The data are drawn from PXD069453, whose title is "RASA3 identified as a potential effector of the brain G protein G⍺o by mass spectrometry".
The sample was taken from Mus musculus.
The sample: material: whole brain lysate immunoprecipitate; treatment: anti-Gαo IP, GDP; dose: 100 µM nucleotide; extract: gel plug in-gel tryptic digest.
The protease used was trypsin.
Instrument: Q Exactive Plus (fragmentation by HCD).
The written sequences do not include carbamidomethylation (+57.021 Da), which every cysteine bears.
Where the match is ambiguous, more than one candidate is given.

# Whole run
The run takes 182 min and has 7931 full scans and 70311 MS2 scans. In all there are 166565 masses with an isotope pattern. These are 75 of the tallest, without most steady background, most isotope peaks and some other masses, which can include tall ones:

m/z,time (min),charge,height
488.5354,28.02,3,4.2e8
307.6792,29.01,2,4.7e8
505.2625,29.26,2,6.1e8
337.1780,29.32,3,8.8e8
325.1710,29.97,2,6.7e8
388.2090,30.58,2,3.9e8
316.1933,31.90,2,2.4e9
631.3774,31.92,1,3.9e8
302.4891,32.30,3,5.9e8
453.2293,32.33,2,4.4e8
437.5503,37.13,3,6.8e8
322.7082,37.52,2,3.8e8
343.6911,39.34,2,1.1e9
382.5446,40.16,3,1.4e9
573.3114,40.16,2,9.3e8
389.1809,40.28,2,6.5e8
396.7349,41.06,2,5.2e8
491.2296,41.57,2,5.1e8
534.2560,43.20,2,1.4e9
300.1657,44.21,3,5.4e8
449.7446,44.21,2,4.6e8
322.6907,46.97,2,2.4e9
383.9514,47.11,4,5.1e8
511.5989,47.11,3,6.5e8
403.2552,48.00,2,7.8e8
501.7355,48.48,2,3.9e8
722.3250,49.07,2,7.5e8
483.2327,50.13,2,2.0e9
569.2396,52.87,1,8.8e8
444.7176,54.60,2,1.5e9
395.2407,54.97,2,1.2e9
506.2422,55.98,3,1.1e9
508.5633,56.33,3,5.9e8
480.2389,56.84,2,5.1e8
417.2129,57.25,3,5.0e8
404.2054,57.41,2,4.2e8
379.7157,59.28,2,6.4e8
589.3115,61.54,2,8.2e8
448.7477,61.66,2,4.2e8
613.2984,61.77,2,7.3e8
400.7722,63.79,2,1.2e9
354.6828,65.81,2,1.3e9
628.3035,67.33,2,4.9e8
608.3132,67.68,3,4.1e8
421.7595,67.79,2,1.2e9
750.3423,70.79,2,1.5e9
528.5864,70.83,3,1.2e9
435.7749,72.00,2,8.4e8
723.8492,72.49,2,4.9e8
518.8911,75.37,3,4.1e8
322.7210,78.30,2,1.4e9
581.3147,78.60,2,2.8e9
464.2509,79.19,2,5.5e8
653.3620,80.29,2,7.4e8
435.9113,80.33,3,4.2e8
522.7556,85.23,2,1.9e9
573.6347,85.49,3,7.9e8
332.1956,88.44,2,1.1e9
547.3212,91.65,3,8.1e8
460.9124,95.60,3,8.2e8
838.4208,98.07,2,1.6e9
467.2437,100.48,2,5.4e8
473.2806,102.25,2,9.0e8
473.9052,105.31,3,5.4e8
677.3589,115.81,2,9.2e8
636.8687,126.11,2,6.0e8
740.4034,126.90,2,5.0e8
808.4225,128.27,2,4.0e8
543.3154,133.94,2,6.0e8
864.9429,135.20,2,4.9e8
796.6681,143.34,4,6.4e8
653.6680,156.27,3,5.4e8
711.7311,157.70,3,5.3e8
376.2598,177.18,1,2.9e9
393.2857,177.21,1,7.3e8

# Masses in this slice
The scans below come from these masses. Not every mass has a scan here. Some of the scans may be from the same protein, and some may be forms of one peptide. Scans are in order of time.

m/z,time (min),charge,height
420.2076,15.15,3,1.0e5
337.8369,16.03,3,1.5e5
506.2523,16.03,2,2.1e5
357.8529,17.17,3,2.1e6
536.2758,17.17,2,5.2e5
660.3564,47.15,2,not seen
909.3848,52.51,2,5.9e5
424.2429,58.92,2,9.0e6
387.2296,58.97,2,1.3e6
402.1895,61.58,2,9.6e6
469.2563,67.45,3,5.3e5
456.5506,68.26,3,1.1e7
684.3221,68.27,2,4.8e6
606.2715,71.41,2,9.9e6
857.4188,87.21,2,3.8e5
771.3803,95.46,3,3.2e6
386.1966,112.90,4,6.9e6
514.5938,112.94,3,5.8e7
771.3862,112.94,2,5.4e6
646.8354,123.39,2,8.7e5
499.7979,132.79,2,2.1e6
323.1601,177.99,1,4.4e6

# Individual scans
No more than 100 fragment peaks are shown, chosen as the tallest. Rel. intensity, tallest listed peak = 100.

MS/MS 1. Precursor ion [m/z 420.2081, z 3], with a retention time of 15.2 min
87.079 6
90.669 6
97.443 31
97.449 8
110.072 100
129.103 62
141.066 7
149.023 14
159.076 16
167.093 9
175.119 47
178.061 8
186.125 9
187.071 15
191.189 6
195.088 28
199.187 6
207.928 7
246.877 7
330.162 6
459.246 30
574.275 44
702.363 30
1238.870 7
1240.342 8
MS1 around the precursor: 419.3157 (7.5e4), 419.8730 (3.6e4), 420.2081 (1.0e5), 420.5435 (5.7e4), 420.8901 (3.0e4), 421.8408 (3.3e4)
Best candidate: not identified

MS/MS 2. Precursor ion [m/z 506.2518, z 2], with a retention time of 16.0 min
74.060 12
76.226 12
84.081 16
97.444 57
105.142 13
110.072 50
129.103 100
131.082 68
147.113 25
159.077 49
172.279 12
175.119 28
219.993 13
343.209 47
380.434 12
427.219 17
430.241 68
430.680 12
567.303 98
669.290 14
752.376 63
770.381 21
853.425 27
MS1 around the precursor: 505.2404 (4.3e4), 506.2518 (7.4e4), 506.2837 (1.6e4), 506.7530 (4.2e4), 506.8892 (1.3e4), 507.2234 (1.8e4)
Best candidate: SATGQHSPAR
Probability: 99%
Marked peaks: 74.060: imm(T) | 110.072: imm(H) | 131.082: a2+ | 159.077: b2+ | 175.119: y1+ | 343.209: y3+ | 427.219: y8++ | 430.241: y4+ | 567.303: y5+ | 669.290: b7+ | 752.376: y7+ | 853.425: y8+

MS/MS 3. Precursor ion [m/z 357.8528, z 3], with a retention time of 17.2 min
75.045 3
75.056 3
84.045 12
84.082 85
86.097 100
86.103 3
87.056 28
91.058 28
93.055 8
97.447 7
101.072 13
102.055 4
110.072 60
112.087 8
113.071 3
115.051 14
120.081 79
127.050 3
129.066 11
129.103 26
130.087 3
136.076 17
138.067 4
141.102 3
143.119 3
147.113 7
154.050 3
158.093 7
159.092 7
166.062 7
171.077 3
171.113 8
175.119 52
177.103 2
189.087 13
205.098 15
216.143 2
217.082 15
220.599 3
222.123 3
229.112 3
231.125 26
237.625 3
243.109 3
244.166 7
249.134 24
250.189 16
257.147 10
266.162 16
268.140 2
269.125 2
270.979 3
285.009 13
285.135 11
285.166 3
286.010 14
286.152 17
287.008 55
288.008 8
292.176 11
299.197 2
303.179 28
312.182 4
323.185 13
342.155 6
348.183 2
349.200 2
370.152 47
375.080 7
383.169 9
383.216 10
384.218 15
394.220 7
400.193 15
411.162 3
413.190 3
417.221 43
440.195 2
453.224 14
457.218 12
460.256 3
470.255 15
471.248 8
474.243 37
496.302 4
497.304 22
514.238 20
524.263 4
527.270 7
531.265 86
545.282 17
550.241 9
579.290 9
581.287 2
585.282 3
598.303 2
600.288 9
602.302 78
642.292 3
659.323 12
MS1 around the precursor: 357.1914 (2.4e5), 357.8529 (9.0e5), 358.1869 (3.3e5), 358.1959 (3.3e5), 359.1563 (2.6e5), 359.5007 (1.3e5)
Best candidate: KHFGAGGNQR
Probability: 99%
Marked peaks: 84.045: imm(Q-NH3) | 84.082: imm(K-NH3) | 87.056: imm(N) | 101.072: imm(Q) | 110.072: imm(H) | 112.087: imm(R-NH3) | 115.051: internal GG | 120.081: imm(F) | 129.066: internal GA | 158.093: y1-NH3+ | 175.119: y1+ | 177.103: internal FG-CO | 205.098: internal FG | 229.112: y4-NH3++ | 237.625: y4++ | 243.109: internal NQ | 249.134: b2-NH3+ | 266.162: b2+ | 285.135: internal HF | 285.166: y2-H2O+ | 286.152: y2-NH3+ | 303.179: y2+ | 342.155: internal HFG | 400.193: y3-NH3+ | 417.221: y3+ | 453.224: b4-NH3+ | 457.218: y4-NH3+ | 470.255: b4+ | 474.243: y4+ | 514.238: y5-NH3+ | 524.263: b5-NH3+ | 531.265: y5+ | 581.287: b6-NH3+ | 602.302: y6+ | 642.292: y7-NH3+ | 659.323: y7+

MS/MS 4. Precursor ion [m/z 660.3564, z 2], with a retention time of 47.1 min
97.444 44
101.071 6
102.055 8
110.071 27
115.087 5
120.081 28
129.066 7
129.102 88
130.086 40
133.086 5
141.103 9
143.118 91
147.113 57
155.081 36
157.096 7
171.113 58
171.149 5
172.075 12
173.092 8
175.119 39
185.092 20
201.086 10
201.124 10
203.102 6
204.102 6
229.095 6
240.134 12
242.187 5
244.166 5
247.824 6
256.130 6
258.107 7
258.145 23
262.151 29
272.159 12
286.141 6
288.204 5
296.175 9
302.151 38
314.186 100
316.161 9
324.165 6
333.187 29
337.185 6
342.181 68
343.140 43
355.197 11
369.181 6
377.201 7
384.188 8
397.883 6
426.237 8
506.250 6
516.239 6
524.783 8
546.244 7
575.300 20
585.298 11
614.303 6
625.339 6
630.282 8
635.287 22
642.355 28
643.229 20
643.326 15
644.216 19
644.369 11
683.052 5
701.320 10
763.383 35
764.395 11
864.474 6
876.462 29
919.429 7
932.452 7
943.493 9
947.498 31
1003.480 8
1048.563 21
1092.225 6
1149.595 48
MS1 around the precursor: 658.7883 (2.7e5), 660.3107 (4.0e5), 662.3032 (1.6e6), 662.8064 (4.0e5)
Best candidate: AVTTALKEETEK
Probability: 99%
Marked peaks: 102.055: imm(E) | 129.102: y1-H2O+ | 130.086: y1-NH3+ | 143.118: a2+ | 147.113: y1+ | 171.113: b2+ | 244.166: a3+ | 258.145: y2-H2O+ | 272.159: b3+ | 355.197: b4-H2O+ | 377.201: y3+ | 426.237: b5-H2O+ | 506.250: y4+ | 524.783: y9++ | 575.300: y10++ | 635.287: y5+ | 763.383: y6+ | 876.462: y7+ | 943.493: b9+ | 947.498: y8+ | 1048.563: y9+ | 1149.595: y10+

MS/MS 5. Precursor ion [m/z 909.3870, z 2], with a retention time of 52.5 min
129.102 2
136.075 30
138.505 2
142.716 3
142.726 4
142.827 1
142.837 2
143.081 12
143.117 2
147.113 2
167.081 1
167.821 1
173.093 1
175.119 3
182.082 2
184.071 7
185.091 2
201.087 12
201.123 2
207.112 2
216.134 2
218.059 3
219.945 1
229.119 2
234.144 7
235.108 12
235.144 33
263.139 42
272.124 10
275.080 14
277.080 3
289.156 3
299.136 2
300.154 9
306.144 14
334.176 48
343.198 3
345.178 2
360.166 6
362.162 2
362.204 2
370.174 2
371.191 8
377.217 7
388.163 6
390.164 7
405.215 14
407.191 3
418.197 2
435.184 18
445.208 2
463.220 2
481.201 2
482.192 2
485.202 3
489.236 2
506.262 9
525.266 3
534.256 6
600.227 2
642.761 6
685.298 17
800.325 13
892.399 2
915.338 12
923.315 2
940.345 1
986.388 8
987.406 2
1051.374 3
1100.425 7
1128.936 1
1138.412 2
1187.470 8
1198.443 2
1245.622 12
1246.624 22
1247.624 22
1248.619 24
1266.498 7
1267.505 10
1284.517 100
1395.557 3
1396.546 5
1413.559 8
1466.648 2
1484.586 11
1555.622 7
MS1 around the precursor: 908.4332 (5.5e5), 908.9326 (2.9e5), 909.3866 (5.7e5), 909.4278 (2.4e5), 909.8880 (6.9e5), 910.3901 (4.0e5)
Best candidate: VYAAEPSNADDCYQSK
Probability: 99%
Marked peaks: 129.102: y1-H2O+ | 136.075: imm(Y) | 143.081: internal AA | 147.113: y1+ | 167.081: internal PS-H2O | 173.093: internal AE-CO | 185.091: internal PS | 201.087: internal AE | 207.112: internal YA-CO | 216.134: y2-H2O+ | 234.144: y2+ | 235.108: internal YA | 235.144: a2+ | 263.139: b2+ | 272.124: internal AAE | 299.136: internal PSN | 306.144: internal YAA | 334.176: b3+ | 345.178: y3-NH3+ | 362.204: y3+ | 370.174: internal PSNA | 377.217: a4+ | 405.215: b4+ | 435.184: internal YAAE | 485.202: internal PSNAD | 506.262: a5+ | 525.266: y4+ | 534.256: b5+ | 600.227: internal PSNADD | 642.761: y11++ | 685.298: y5+ | 800.325: y6+ | 986.388: y8+ | 1100.425: y9+ | 1187.470: y10+ | 1266.498: y11-H2O+ | 1267.505: y11-H2O+ 13C | 1284.517: y11+ | 1395.557: y12-H2O+ | 1413.559: y12+ | 1484.586: y13+ | 1555.622: y14+

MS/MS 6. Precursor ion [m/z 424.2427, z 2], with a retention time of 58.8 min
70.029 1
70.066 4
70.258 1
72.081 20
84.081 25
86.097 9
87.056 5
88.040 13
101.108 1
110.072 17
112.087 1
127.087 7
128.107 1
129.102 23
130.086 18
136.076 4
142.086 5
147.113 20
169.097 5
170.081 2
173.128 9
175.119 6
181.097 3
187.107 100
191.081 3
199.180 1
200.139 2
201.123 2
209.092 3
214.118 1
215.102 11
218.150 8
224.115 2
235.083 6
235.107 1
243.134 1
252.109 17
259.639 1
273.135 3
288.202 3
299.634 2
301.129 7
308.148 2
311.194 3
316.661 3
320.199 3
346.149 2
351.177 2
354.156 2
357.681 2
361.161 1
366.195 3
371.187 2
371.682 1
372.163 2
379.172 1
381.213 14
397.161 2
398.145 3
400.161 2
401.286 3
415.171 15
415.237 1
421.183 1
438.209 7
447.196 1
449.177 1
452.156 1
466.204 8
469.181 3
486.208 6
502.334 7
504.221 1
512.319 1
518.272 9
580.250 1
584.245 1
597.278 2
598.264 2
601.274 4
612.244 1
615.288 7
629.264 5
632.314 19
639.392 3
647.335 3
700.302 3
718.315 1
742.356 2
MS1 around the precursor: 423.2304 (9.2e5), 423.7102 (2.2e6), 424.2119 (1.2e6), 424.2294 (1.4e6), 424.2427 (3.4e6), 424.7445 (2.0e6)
Best candidate: (pyro)-QPHTILR
Probability: 90%
Marked peaks: 70.066: imm(P) | 86.097: imm(L/I) | 110.072: imm(H) | 112.087: imm(R-NH3) | 175.119: y1+ | 181.097: a2+ | 191.081: b2-H2O+ | 209.092: b2+ | 288.202: y2+ | 311.194: y5-H2O++ | 320.199: y5++ | 346.149: b3+ | 401.286: y3+ | 415.237: precursor-H2O++ | 447.196: b4+ | 502.334: y4+ | 639.392: y5+

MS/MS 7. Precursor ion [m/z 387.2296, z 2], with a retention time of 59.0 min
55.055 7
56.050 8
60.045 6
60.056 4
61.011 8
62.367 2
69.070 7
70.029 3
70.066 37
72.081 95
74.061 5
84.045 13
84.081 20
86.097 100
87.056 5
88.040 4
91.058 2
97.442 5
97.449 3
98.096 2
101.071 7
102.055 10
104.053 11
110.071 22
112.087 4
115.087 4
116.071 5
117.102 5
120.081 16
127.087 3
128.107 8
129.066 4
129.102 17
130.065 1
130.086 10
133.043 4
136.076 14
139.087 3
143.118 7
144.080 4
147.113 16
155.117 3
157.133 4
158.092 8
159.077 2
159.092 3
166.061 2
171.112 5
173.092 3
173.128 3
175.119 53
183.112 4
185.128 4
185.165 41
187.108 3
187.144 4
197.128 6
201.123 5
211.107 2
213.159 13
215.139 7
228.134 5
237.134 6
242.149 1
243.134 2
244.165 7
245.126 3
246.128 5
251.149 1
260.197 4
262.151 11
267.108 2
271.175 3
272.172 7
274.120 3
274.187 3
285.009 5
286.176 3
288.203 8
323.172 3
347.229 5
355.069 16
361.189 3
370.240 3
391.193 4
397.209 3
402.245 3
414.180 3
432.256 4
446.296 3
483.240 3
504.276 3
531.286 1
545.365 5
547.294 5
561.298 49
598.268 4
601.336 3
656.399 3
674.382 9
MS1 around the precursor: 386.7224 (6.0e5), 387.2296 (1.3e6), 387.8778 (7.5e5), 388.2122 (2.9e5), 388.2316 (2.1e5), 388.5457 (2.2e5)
Best candidate: VLGIESR
Probability: 99%
Marked peaks: 60.045: imm(S) | 72.081: imm(V) | 84.045: imm(E-H2O) | 86.097: imm(L/I) | 102.055: imm(E) | 112.087: imm(R-NH3) | 143.118: internal LG-CO | 158.092: y1-NH3+ | 171.112: internal LG | 175.119: y1+ | 185.165: a2+ | 213.159: b2+ | 215.139: internal IE-CO | 243.134: internal IE | 245.126: y2-NH3+ | 262.151: y2+ | 391.193: y3+ | 504.276: y4+ | 561.298: y5+ | 674.382: y6+

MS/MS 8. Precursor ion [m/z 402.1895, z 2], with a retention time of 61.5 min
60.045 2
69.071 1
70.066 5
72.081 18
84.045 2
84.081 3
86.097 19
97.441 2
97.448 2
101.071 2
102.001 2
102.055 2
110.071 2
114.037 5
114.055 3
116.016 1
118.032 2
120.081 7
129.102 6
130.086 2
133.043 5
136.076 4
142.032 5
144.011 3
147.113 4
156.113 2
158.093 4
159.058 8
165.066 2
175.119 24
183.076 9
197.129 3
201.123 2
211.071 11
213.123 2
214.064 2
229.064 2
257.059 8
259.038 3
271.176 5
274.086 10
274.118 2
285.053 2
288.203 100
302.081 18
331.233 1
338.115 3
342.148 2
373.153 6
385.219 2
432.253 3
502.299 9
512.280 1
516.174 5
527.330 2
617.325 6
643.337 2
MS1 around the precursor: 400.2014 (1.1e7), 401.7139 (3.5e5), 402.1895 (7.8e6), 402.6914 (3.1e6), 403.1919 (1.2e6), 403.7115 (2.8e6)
Best candidate: (pyro)-QAGEM(ox)IR
Probability: 85%
Close rivals: something unlisted (confidence 15%)
Marked peaks: 84.045: a1+ | 86.097: imm(L/I) | 101.071: imm(Q) | 102.055: imm(E) | 158.093: y1-NH3+ | 165.066: b2-H2O+ | 175.119: y1+ | 183.076: b2+ | 271.176: y2-NH3+ | 288.203: y2+ | 516.174: b5+

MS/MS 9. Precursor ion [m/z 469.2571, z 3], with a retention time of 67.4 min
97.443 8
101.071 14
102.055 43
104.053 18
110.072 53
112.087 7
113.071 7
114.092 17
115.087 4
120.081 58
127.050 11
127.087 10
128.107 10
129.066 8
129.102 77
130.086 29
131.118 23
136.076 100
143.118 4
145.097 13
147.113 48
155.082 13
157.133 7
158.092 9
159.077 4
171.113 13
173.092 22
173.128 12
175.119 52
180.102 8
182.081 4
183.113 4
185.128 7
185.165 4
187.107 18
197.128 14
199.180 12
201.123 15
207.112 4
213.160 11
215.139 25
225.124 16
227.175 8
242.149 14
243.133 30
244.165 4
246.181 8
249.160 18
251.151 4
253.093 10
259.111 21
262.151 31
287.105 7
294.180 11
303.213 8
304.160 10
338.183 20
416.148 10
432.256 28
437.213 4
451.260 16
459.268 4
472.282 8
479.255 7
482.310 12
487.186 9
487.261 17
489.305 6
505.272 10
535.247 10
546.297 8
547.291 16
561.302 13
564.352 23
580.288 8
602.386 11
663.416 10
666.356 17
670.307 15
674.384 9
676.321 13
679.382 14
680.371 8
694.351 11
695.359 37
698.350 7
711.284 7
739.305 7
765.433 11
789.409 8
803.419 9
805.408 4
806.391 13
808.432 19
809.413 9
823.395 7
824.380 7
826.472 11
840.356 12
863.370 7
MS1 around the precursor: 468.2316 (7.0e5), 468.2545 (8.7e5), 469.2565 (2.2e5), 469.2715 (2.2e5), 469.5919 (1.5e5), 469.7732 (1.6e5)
Best candidate: KQGHEYVILYR
Probability: 99%
Marked peaks: 101.071: imm(Q) | 102.055: imm(E) | 110.072: imm(H) | 112.087: imm(R-NH3) | 120.081: b2-H2O++ | 136.076: imm(Y) | 158.092: y1-NH3+ | 175.119: y1+ | 338.183: y2+ | 451.260: y3+ | 489.305: internal YVIL | 564.352: y4+ | 580.288: b5+ | 663.416: y5+ | 826.472: y6+

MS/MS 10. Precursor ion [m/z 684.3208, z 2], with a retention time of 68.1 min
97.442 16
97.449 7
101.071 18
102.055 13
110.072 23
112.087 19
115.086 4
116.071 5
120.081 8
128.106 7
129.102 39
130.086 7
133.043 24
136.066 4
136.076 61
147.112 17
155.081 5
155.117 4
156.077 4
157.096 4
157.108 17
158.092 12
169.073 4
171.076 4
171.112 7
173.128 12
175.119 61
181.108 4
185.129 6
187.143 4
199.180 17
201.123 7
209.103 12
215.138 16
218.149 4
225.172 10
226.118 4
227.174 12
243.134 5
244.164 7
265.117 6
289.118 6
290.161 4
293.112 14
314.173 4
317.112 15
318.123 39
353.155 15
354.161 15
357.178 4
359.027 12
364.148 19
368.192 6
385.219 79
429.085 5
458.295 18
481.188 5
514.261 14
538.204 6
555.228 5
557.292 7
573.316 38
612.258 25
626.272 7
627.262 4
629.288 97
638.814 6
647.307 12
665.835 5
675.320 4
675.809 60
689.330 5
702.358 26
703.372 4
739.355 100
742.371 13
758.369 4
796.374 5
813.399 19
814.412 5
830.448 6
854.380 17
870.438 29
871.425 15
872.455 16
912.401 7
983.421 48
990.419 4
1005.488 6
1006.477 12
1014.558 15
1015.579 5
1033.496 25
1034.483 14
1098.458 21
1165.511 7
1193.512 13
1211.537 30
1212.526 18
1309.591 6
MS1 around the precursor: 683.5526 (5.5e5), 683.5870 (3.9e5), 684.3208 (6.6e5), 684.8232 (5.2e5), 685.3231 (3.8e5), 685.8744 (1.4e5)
Best candidate: RLDEDLAGYCR
Probability: 99%
Marked peaks: 102.055: imm(E) | 112.087: imm(R-NH3) | 133.043: imm(C(cam)) | 136.076: imm(Y) | 157.108: y1-H2O+ | 158.092: y1-NH3+ | 175.119: y1+ | 185.129: internal LA | 318.123: y2-NH3+ | 357.178: internal DLAG | 368.192: b3-NH3+ | 385.219: b3+ | 481.188: y3-NH3+ | 514.261: b4+ | 538.204: y4-NH3+ | 555.228: y4+ | 612.258: b5-NH3+ | 626.272: y5+ | 629.288: b5+ | 675.320: precursor-H2O++ | 675.809: precursor-NH3++ | 739.355: y6+ | 742.371: b6+ | 796.374: b7-NH3+ | 813.399: b7+ | 854.380: y7+ | 870.438: b8+ | 983.421: y8+ | 1033.496: b9+ | 1098.458: y9+ | 1193.512: b10+ | 1211.537: y10+

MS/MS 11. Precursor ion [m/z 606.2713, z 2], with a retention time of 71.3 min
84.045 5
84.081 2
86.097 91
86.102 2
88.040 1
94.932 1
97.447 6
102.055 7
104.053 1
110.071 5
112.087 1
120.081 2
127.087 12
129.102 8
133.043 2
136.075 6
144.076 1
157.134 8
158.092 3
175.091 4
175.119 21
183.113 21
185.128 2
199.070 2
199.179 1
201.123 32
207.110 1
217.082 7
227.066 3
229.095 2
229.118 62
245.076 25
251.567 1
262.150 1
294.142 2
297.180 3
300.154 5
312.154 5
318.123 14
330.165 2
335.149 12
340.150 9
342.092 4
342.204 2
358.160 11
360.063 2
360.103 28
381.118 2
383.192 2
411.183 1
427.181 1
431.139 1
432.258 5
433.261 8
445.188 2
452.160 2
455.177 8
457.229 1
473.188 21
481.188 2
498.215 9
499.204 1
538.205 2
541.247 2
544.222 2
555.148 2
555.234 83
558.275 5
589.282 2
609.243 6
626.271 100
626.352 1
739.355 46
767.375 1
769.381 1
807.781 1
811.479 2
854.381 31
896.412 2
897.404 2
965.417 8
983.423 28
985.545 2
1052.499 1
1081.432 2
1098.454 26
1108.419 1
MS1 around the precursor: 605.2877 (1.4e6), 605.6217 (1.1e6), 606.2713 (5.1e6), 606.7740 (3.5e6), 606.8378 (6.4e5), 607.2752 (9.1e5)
Compared with scan 10, this peptide measures about 156.10 Da lighter. Shared peaks include that scan's y1+, y4+, y5+, y6+, y7+, y8+ and y9+. Moved by the same mass: that scan's b3+ to 229.118 (b2+ here), b4+ to 358.160 (b3+ here), b5+ to 473.188 (b4+ here).
Best candidate: LDEDLAGYCR
Probability: 99%
Marked peaks: 84.045: imm(E-H2O) | 86.097: imm(L/I) | 88.040: imm(D) | 102.055: imm(E) | 112.087: imm(R-NH3) | 133.043: imm(C(cam)) | 136.075: imm(Y) | 157.134: internal LA-CO | 158.092: y1-NH3+ | 175.119: y1+ | 185.128: internal LA | 201.123: a2+ | 217.082: internal DE-CO | 227.066: internal DE-H2O | 229.118: b2+ | 245.076: internal DE | 300.154: internal DLA | 318.123: y2-NH3+ | 330.165: a3+ | 335.149: y2+ | 340.150: b3-H2O+ | 342.092: internal DED-H2O | 358.160: b3+ | 360.103: internal DED | 452.160: internal AGYC | 455.177: b4-H2O+ | 473.188: b4+ | 481.188: y3-NH3+ | 498.215: y3+ | 538.205: y4-NH3+ | 555.234: y4+ | 609.243: y5-NH3+ | 626.271: y5+ | 739.355: y6+ | 854.381: y7+ | 965.417: y8-H2O+ | 983.423: y8+ | 1081.432: y9-NH3+ | 1098.454: y9+

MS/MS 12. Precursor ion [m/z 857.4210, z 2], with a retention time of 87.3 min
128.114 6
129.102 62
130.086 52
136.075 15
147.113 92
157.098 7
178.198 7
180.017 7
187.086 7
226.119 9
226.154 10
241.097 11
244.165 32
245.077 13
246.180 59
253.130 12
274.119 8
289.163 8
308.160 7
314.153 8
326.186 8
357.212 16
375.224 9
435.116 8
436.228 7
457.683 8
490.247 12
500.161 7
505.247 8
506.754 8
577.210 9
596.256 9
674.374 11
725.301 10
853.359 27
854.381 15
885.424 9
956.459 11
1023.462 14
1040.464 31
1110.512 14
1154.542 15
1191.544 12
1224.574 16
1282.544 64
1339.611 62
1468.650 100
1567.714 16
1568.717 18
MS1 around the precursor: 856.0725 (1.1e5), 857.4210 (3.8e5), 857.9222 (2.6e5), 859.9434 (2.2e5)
Best candidate: unidentified

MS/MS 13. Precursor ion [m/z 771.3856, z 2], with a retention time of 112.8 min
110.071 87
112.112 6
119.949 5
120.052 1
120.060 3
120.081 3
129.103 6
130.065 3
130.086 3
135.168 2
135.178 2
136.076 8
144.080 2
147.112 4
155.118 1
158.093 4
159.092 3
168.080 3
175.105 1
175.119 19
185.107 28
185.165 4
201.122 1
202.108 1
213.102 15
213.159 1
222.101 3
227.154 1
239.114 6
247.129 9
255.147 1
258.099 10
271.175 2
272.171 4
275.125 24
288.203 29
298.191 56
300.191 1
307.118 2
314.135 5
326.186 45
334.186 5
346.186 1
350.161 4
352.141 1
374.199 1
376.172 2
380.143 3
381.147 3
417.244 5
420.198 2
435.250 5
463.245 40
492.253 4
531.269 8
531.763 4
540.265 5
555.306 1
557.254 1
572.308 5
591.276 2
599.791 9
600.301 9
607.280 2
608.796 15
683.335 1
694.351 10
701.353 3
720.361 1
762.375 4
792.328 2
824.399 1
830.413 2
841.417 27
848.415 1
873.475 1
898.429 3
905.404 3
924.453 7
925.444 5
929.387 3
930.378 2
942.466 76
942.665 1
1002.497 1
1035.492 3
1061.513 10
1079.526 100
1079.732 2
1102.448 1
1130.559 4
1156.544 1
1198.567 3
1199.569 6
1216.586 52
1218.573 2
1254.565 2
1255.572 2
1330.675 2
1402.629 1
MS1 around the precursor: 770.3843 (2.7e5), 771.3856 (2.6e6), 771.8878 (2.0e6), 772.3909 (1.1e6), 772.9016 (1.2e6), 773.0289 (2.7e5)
Best candidate: IWYHTFYNELR
Probability: 90%
Marked peaks: 110.071: imm(H) | 120.081: imm(F) | 136.076: imm(Y) | 158.093: y1-NH3+ | 159.092: imm(W) | 175.119: y1+ | 239.114: internal HT | 271.175: y2-NH3+ | 272.171: a2+ | 288.203: y2+ | 417.244: y3+ | 531.269: y8-H2O++ | 540.265: y8++ | 600.301: b4+ | 683.335: b5-H2O+ | 694.351: y5+ | 762.375: precursor-H2O++ | 824.399: y6-NH3+ | 841.417: y6+ | 848.415: b6+ | 924.453: y7-H2O+ | 925.444: y7-NH3+ | 942.466: y7+ | 1061.513: y8-H2O+ | 1079.526: y8+ | 1254.565: b9+ | 1255.572: b9+ 13C

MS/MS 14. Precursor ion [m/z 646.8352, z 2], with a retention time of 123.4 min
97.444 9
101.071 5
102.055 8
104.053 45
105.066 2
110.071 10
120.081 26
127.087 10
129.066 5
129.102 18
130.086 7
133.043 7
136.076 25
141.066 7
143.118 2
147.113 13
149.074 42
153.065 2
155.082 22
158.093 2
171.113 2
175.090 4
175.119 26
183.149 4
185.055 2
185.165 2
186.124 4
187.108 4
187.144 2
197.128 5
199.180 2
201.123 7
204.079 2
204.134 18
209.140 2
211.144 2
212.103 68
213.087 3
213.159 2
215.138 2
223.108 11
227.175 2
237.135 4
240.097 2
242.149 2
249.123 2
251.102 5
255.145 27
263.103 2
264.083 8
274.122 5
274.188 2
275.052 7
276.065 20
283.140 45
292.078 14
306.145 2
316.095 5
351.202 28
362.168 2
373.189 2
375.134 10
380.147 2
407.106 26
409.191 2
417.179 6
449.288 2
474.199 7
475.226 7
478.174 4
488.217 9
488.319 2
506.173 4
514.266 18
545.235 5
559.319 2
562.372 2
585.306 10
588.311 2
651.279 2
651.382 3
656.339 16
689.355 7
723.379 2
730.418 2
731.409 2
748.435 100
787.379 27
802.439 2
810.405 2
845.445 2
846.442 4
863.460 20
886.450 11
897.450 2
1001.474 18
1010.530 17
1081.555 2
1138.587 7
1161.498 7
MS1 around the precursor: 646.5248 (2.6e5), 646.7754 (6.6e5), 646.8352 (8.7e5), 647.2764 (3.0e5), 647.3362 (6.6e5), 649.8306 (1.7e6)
Best candidate: (+26)-AGGAFDPYTLVR
Probability: 90%
Marked peaks: 101.071: internal GA-CO | 120.081: imm(F) | 127.087: a2+ | 129.066: internal GA | 136.076: imm(Y) | 155.082: b2+ | 158.093: y1-NH3+ | 175.119: y1+ | 185.165: internal LV-CO | 187.144: internal TL-CO | 197.128: internal TL-H2O | 212.103: b3+ | 213.087: internal DP | 213.159: internal LV | 215.138: internal TL | 255.145: a4+ | 263.103: internal FD | 274.188: y2+ | 283.140: b4+ | 488.319: y4+ | 545.235: b6+ | 651.382: y5+ | 730.418: y6-H2O+ | 731.409: y6-NH3+ | 748.435: y6+ | 845.445: y7-H2O+ | 846.442: y7-NH3+ | 863.460: y7+ | 1001.474: b10-H2O+ | 1010.530: y8+ | 1138.587: y10+

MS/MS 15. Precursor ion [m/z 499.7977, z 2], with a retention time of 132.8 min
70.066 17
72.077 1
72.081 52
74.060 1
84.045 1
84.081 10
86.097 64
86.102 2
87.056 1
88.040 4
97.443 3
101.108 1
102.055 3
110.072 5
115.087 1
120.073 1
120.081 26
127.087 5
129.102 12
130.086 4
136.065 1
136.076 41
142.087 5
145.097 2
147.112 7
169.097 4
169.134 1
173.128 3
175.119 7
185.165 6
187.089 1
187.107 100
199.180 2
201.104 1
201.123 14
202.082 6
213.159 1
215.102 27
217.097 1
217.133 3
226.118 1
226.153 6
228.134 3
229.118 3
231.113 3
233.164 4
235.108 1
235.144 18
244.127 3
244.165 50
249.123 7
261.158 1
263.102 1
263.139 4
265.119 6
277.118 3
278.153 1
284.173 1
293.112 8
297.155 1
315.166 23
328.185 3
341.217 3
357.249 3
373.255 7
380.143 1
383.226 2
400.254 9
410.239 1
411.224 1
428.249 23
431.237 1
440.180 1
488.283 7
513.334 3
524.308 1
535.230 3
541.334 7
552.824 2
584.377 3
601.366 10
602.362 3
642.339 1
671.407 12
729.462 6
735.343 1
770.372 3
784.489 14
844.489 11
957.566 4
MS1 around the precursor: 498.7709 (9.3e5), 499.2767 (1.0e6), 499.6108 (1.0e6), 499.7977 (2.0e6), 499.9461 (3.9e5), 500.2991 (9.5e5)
Best candidate: DVLSNLIPK
Probability: 99%
Marked peaks: 70.066: imm(P) | 72.081: imm(V) | 84.081: imm(K-NH3) | 86.097: imm(L/I) | 87.056: imm(N) | 88.040: a1+ | 101.108: imm(K) | 129.102: y1-H2O+ | 130.086: y1-NH3+ | 147.112: y1+ | 173.128: internal LS-CO | 185.165: internal VL-CO | 187.107: a2+ | 201.123: internal LS | 202.082: internal SN | 213.159: internal VL | 215.102: b2+ | 226.153: y2-H2O+ | 228.134: internal NL | 244.165: y2+ | 297.155: internal LSN-H2O | 315.166: internal LSN | 328.185: b3+ | 341.217: internal NLI | 357.249: y3+ | 428.249: internal LSNL | 584.377: y5+ | 642.339: b6+ | 671.407: y6+ | 784.489: y7+

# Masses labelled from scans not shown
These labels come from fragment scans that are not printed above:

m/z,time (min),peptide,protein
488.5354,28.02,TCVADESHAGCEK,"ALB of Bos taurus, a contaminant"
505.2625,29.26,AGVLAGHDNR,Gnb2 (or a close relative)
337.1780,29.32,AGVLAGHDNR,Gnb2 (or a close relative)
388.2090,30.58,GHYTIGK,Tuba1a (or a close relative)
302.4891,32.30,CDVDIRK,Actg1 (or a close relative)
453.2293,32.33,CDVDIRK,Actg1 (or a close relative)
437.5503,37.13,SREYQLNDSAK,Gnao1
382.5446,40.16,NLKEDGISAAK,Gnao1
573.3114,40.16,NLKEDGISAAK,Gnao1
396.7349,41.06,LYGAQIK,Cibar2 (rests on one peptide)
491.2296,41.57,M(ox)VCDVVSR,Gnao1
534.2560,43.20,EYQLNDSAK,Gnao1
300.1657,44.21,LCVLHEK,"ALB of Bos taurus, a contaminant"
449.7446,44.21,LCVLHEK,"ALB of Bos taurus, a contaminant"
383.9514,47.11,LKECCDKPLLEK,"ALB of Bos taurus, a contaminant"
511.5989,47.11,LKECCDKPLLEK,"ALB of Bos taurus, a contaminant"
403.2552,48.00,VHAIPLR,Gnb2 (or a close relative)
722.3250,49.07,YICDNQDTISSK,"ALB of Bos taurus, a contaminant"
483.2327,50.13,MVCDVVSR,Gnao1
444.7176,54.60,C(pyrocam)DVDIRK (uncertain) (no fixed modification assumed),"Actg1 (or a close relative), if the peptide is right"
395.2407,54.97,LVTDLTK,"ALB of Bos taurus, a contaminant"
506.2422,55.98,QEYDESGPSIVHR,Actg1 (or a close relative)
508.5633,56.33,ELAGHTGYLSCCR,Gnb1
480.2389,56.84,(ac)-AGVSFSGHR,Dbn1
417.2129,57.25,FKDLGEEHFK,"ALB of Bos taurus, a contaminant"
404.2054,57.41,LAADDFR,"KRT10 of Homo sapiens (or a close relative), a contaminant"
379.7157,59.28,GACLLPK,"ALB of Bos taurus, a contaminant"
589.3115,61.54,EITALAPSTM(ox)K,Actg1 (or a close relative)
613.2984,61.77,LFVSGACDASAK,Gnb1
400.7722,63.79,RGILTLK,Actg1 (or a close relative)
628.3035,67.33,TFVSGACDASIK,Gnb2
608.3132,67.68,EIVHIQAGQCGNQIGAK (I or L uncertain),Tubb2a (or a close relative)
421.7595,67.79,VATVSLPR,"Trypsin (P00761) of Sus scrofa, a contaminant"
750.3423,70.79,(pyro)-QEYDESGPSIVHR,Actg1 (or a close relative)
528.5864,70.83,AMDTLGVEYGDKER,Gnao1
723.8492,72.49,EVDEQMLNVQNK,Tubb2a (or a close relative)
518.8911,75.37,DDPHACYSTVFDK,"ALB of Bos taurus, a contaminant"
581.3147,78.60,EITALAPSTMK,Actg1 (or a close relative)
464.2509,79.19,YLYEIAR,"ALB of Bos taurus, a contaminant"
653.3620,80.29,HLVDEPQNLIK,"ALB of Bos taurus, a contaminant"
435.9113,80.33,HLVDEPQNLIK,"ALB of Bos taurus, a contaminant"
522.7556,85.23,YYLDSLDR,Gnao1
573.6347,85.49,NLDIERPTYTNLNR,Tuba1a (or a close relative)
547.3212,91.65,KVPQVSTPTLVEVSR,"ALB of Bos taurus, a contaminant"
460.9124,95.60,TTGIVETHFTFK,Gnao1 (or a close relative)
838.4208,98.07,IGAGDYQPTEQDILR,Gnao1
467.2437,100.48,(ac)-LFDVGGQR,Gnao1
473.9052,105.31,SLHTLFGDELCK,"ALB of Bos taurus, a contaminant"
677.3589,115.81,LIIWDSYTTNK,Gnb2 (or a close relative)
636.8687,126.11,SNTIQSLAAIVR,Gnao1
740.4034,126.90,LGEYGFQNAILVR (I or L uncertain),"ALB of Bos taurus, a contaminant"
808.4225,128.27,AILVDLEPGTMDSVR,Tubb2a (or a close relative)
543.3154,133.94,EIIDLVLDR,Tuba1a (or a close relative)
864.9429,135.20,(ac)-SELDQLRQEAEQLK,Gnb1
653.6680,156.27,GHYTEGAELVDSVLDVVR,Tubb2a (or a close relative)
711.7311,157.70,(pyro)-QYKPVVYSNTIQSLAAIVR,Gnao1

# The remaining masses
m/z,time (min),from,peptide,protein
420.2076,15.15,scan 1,not assigned,-
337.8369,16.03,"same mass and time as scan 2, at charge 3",SATGQHSPAR,Ccdc92
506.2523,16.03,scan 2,SATGQHSPAR,Ccdc92
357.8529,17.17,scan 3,KHFGAGGNQR,Vps35
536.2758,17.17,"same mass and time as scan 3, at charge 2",KHFGAGGNQR,Vps35
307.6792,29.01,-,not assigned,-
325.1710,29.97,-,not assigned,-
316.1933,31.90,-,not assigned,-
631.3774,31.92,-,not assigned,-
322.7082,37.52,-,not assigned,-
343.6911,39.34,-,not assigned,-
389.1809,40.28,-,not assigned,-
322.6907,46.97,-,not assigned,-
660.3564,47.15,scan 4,AVTTALKEETEK,Dst
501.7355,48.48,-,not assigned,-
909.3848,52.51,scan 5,VYAAEPSNADDCYQSK,Srr
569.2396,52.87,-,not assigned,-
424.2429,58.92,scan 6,(pyro)-QPHTILR,Syngr1
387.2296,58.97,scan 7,VLGIESR,Armcx3
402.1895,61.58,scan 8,(pyro)-QAGEM(ox)IR,Impa1
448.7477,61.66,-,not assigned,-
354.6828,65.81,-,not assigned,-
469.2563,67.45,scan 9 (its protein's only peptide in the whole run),KQGHEYVILYR,Atg13 (rests on one peptide)
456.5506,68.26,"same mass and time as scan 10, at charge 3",RLDEDLAGYCR,Cnp
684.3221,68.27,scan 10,RLDEDLAGYCR,Cnp
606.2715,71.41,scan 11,LDEDLAGYCR,Cnp
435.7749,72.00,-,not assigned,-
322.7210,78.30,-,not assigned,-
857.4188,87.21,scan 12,not assigned,-
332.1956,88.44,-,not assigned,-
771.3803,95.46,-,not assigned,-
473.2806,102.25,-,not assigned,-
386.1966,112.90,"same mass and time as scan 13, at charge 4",IWYHTFYNELR,Actbl2
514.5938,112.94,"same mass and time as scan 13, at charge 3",IWYHTFYNELR,Actbl2
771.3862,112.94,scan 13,IWYHTFYNELR,Actbl2
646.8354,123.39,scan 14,(+26)-AGGAFDPYTLVR,Syngr1
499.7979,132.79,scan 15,DVLSNLIPK,Cs
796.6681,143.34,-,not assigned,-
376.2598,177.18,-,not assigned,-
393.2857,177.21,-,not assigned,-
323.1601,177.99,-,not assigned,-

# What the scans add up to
- Scans 6 and 14: 2 peptides of Synaptogyrin-1 (Syngr1, O55100). These scans cover residues 11-29 of its 234 residues.
- Scans 10 and 11: 2 peptides of 2',3'-cyclic-nucleotide 3'-phosphodiesterase (Cnp, P16330). These scans cover residues 102-112 of its 420 residues.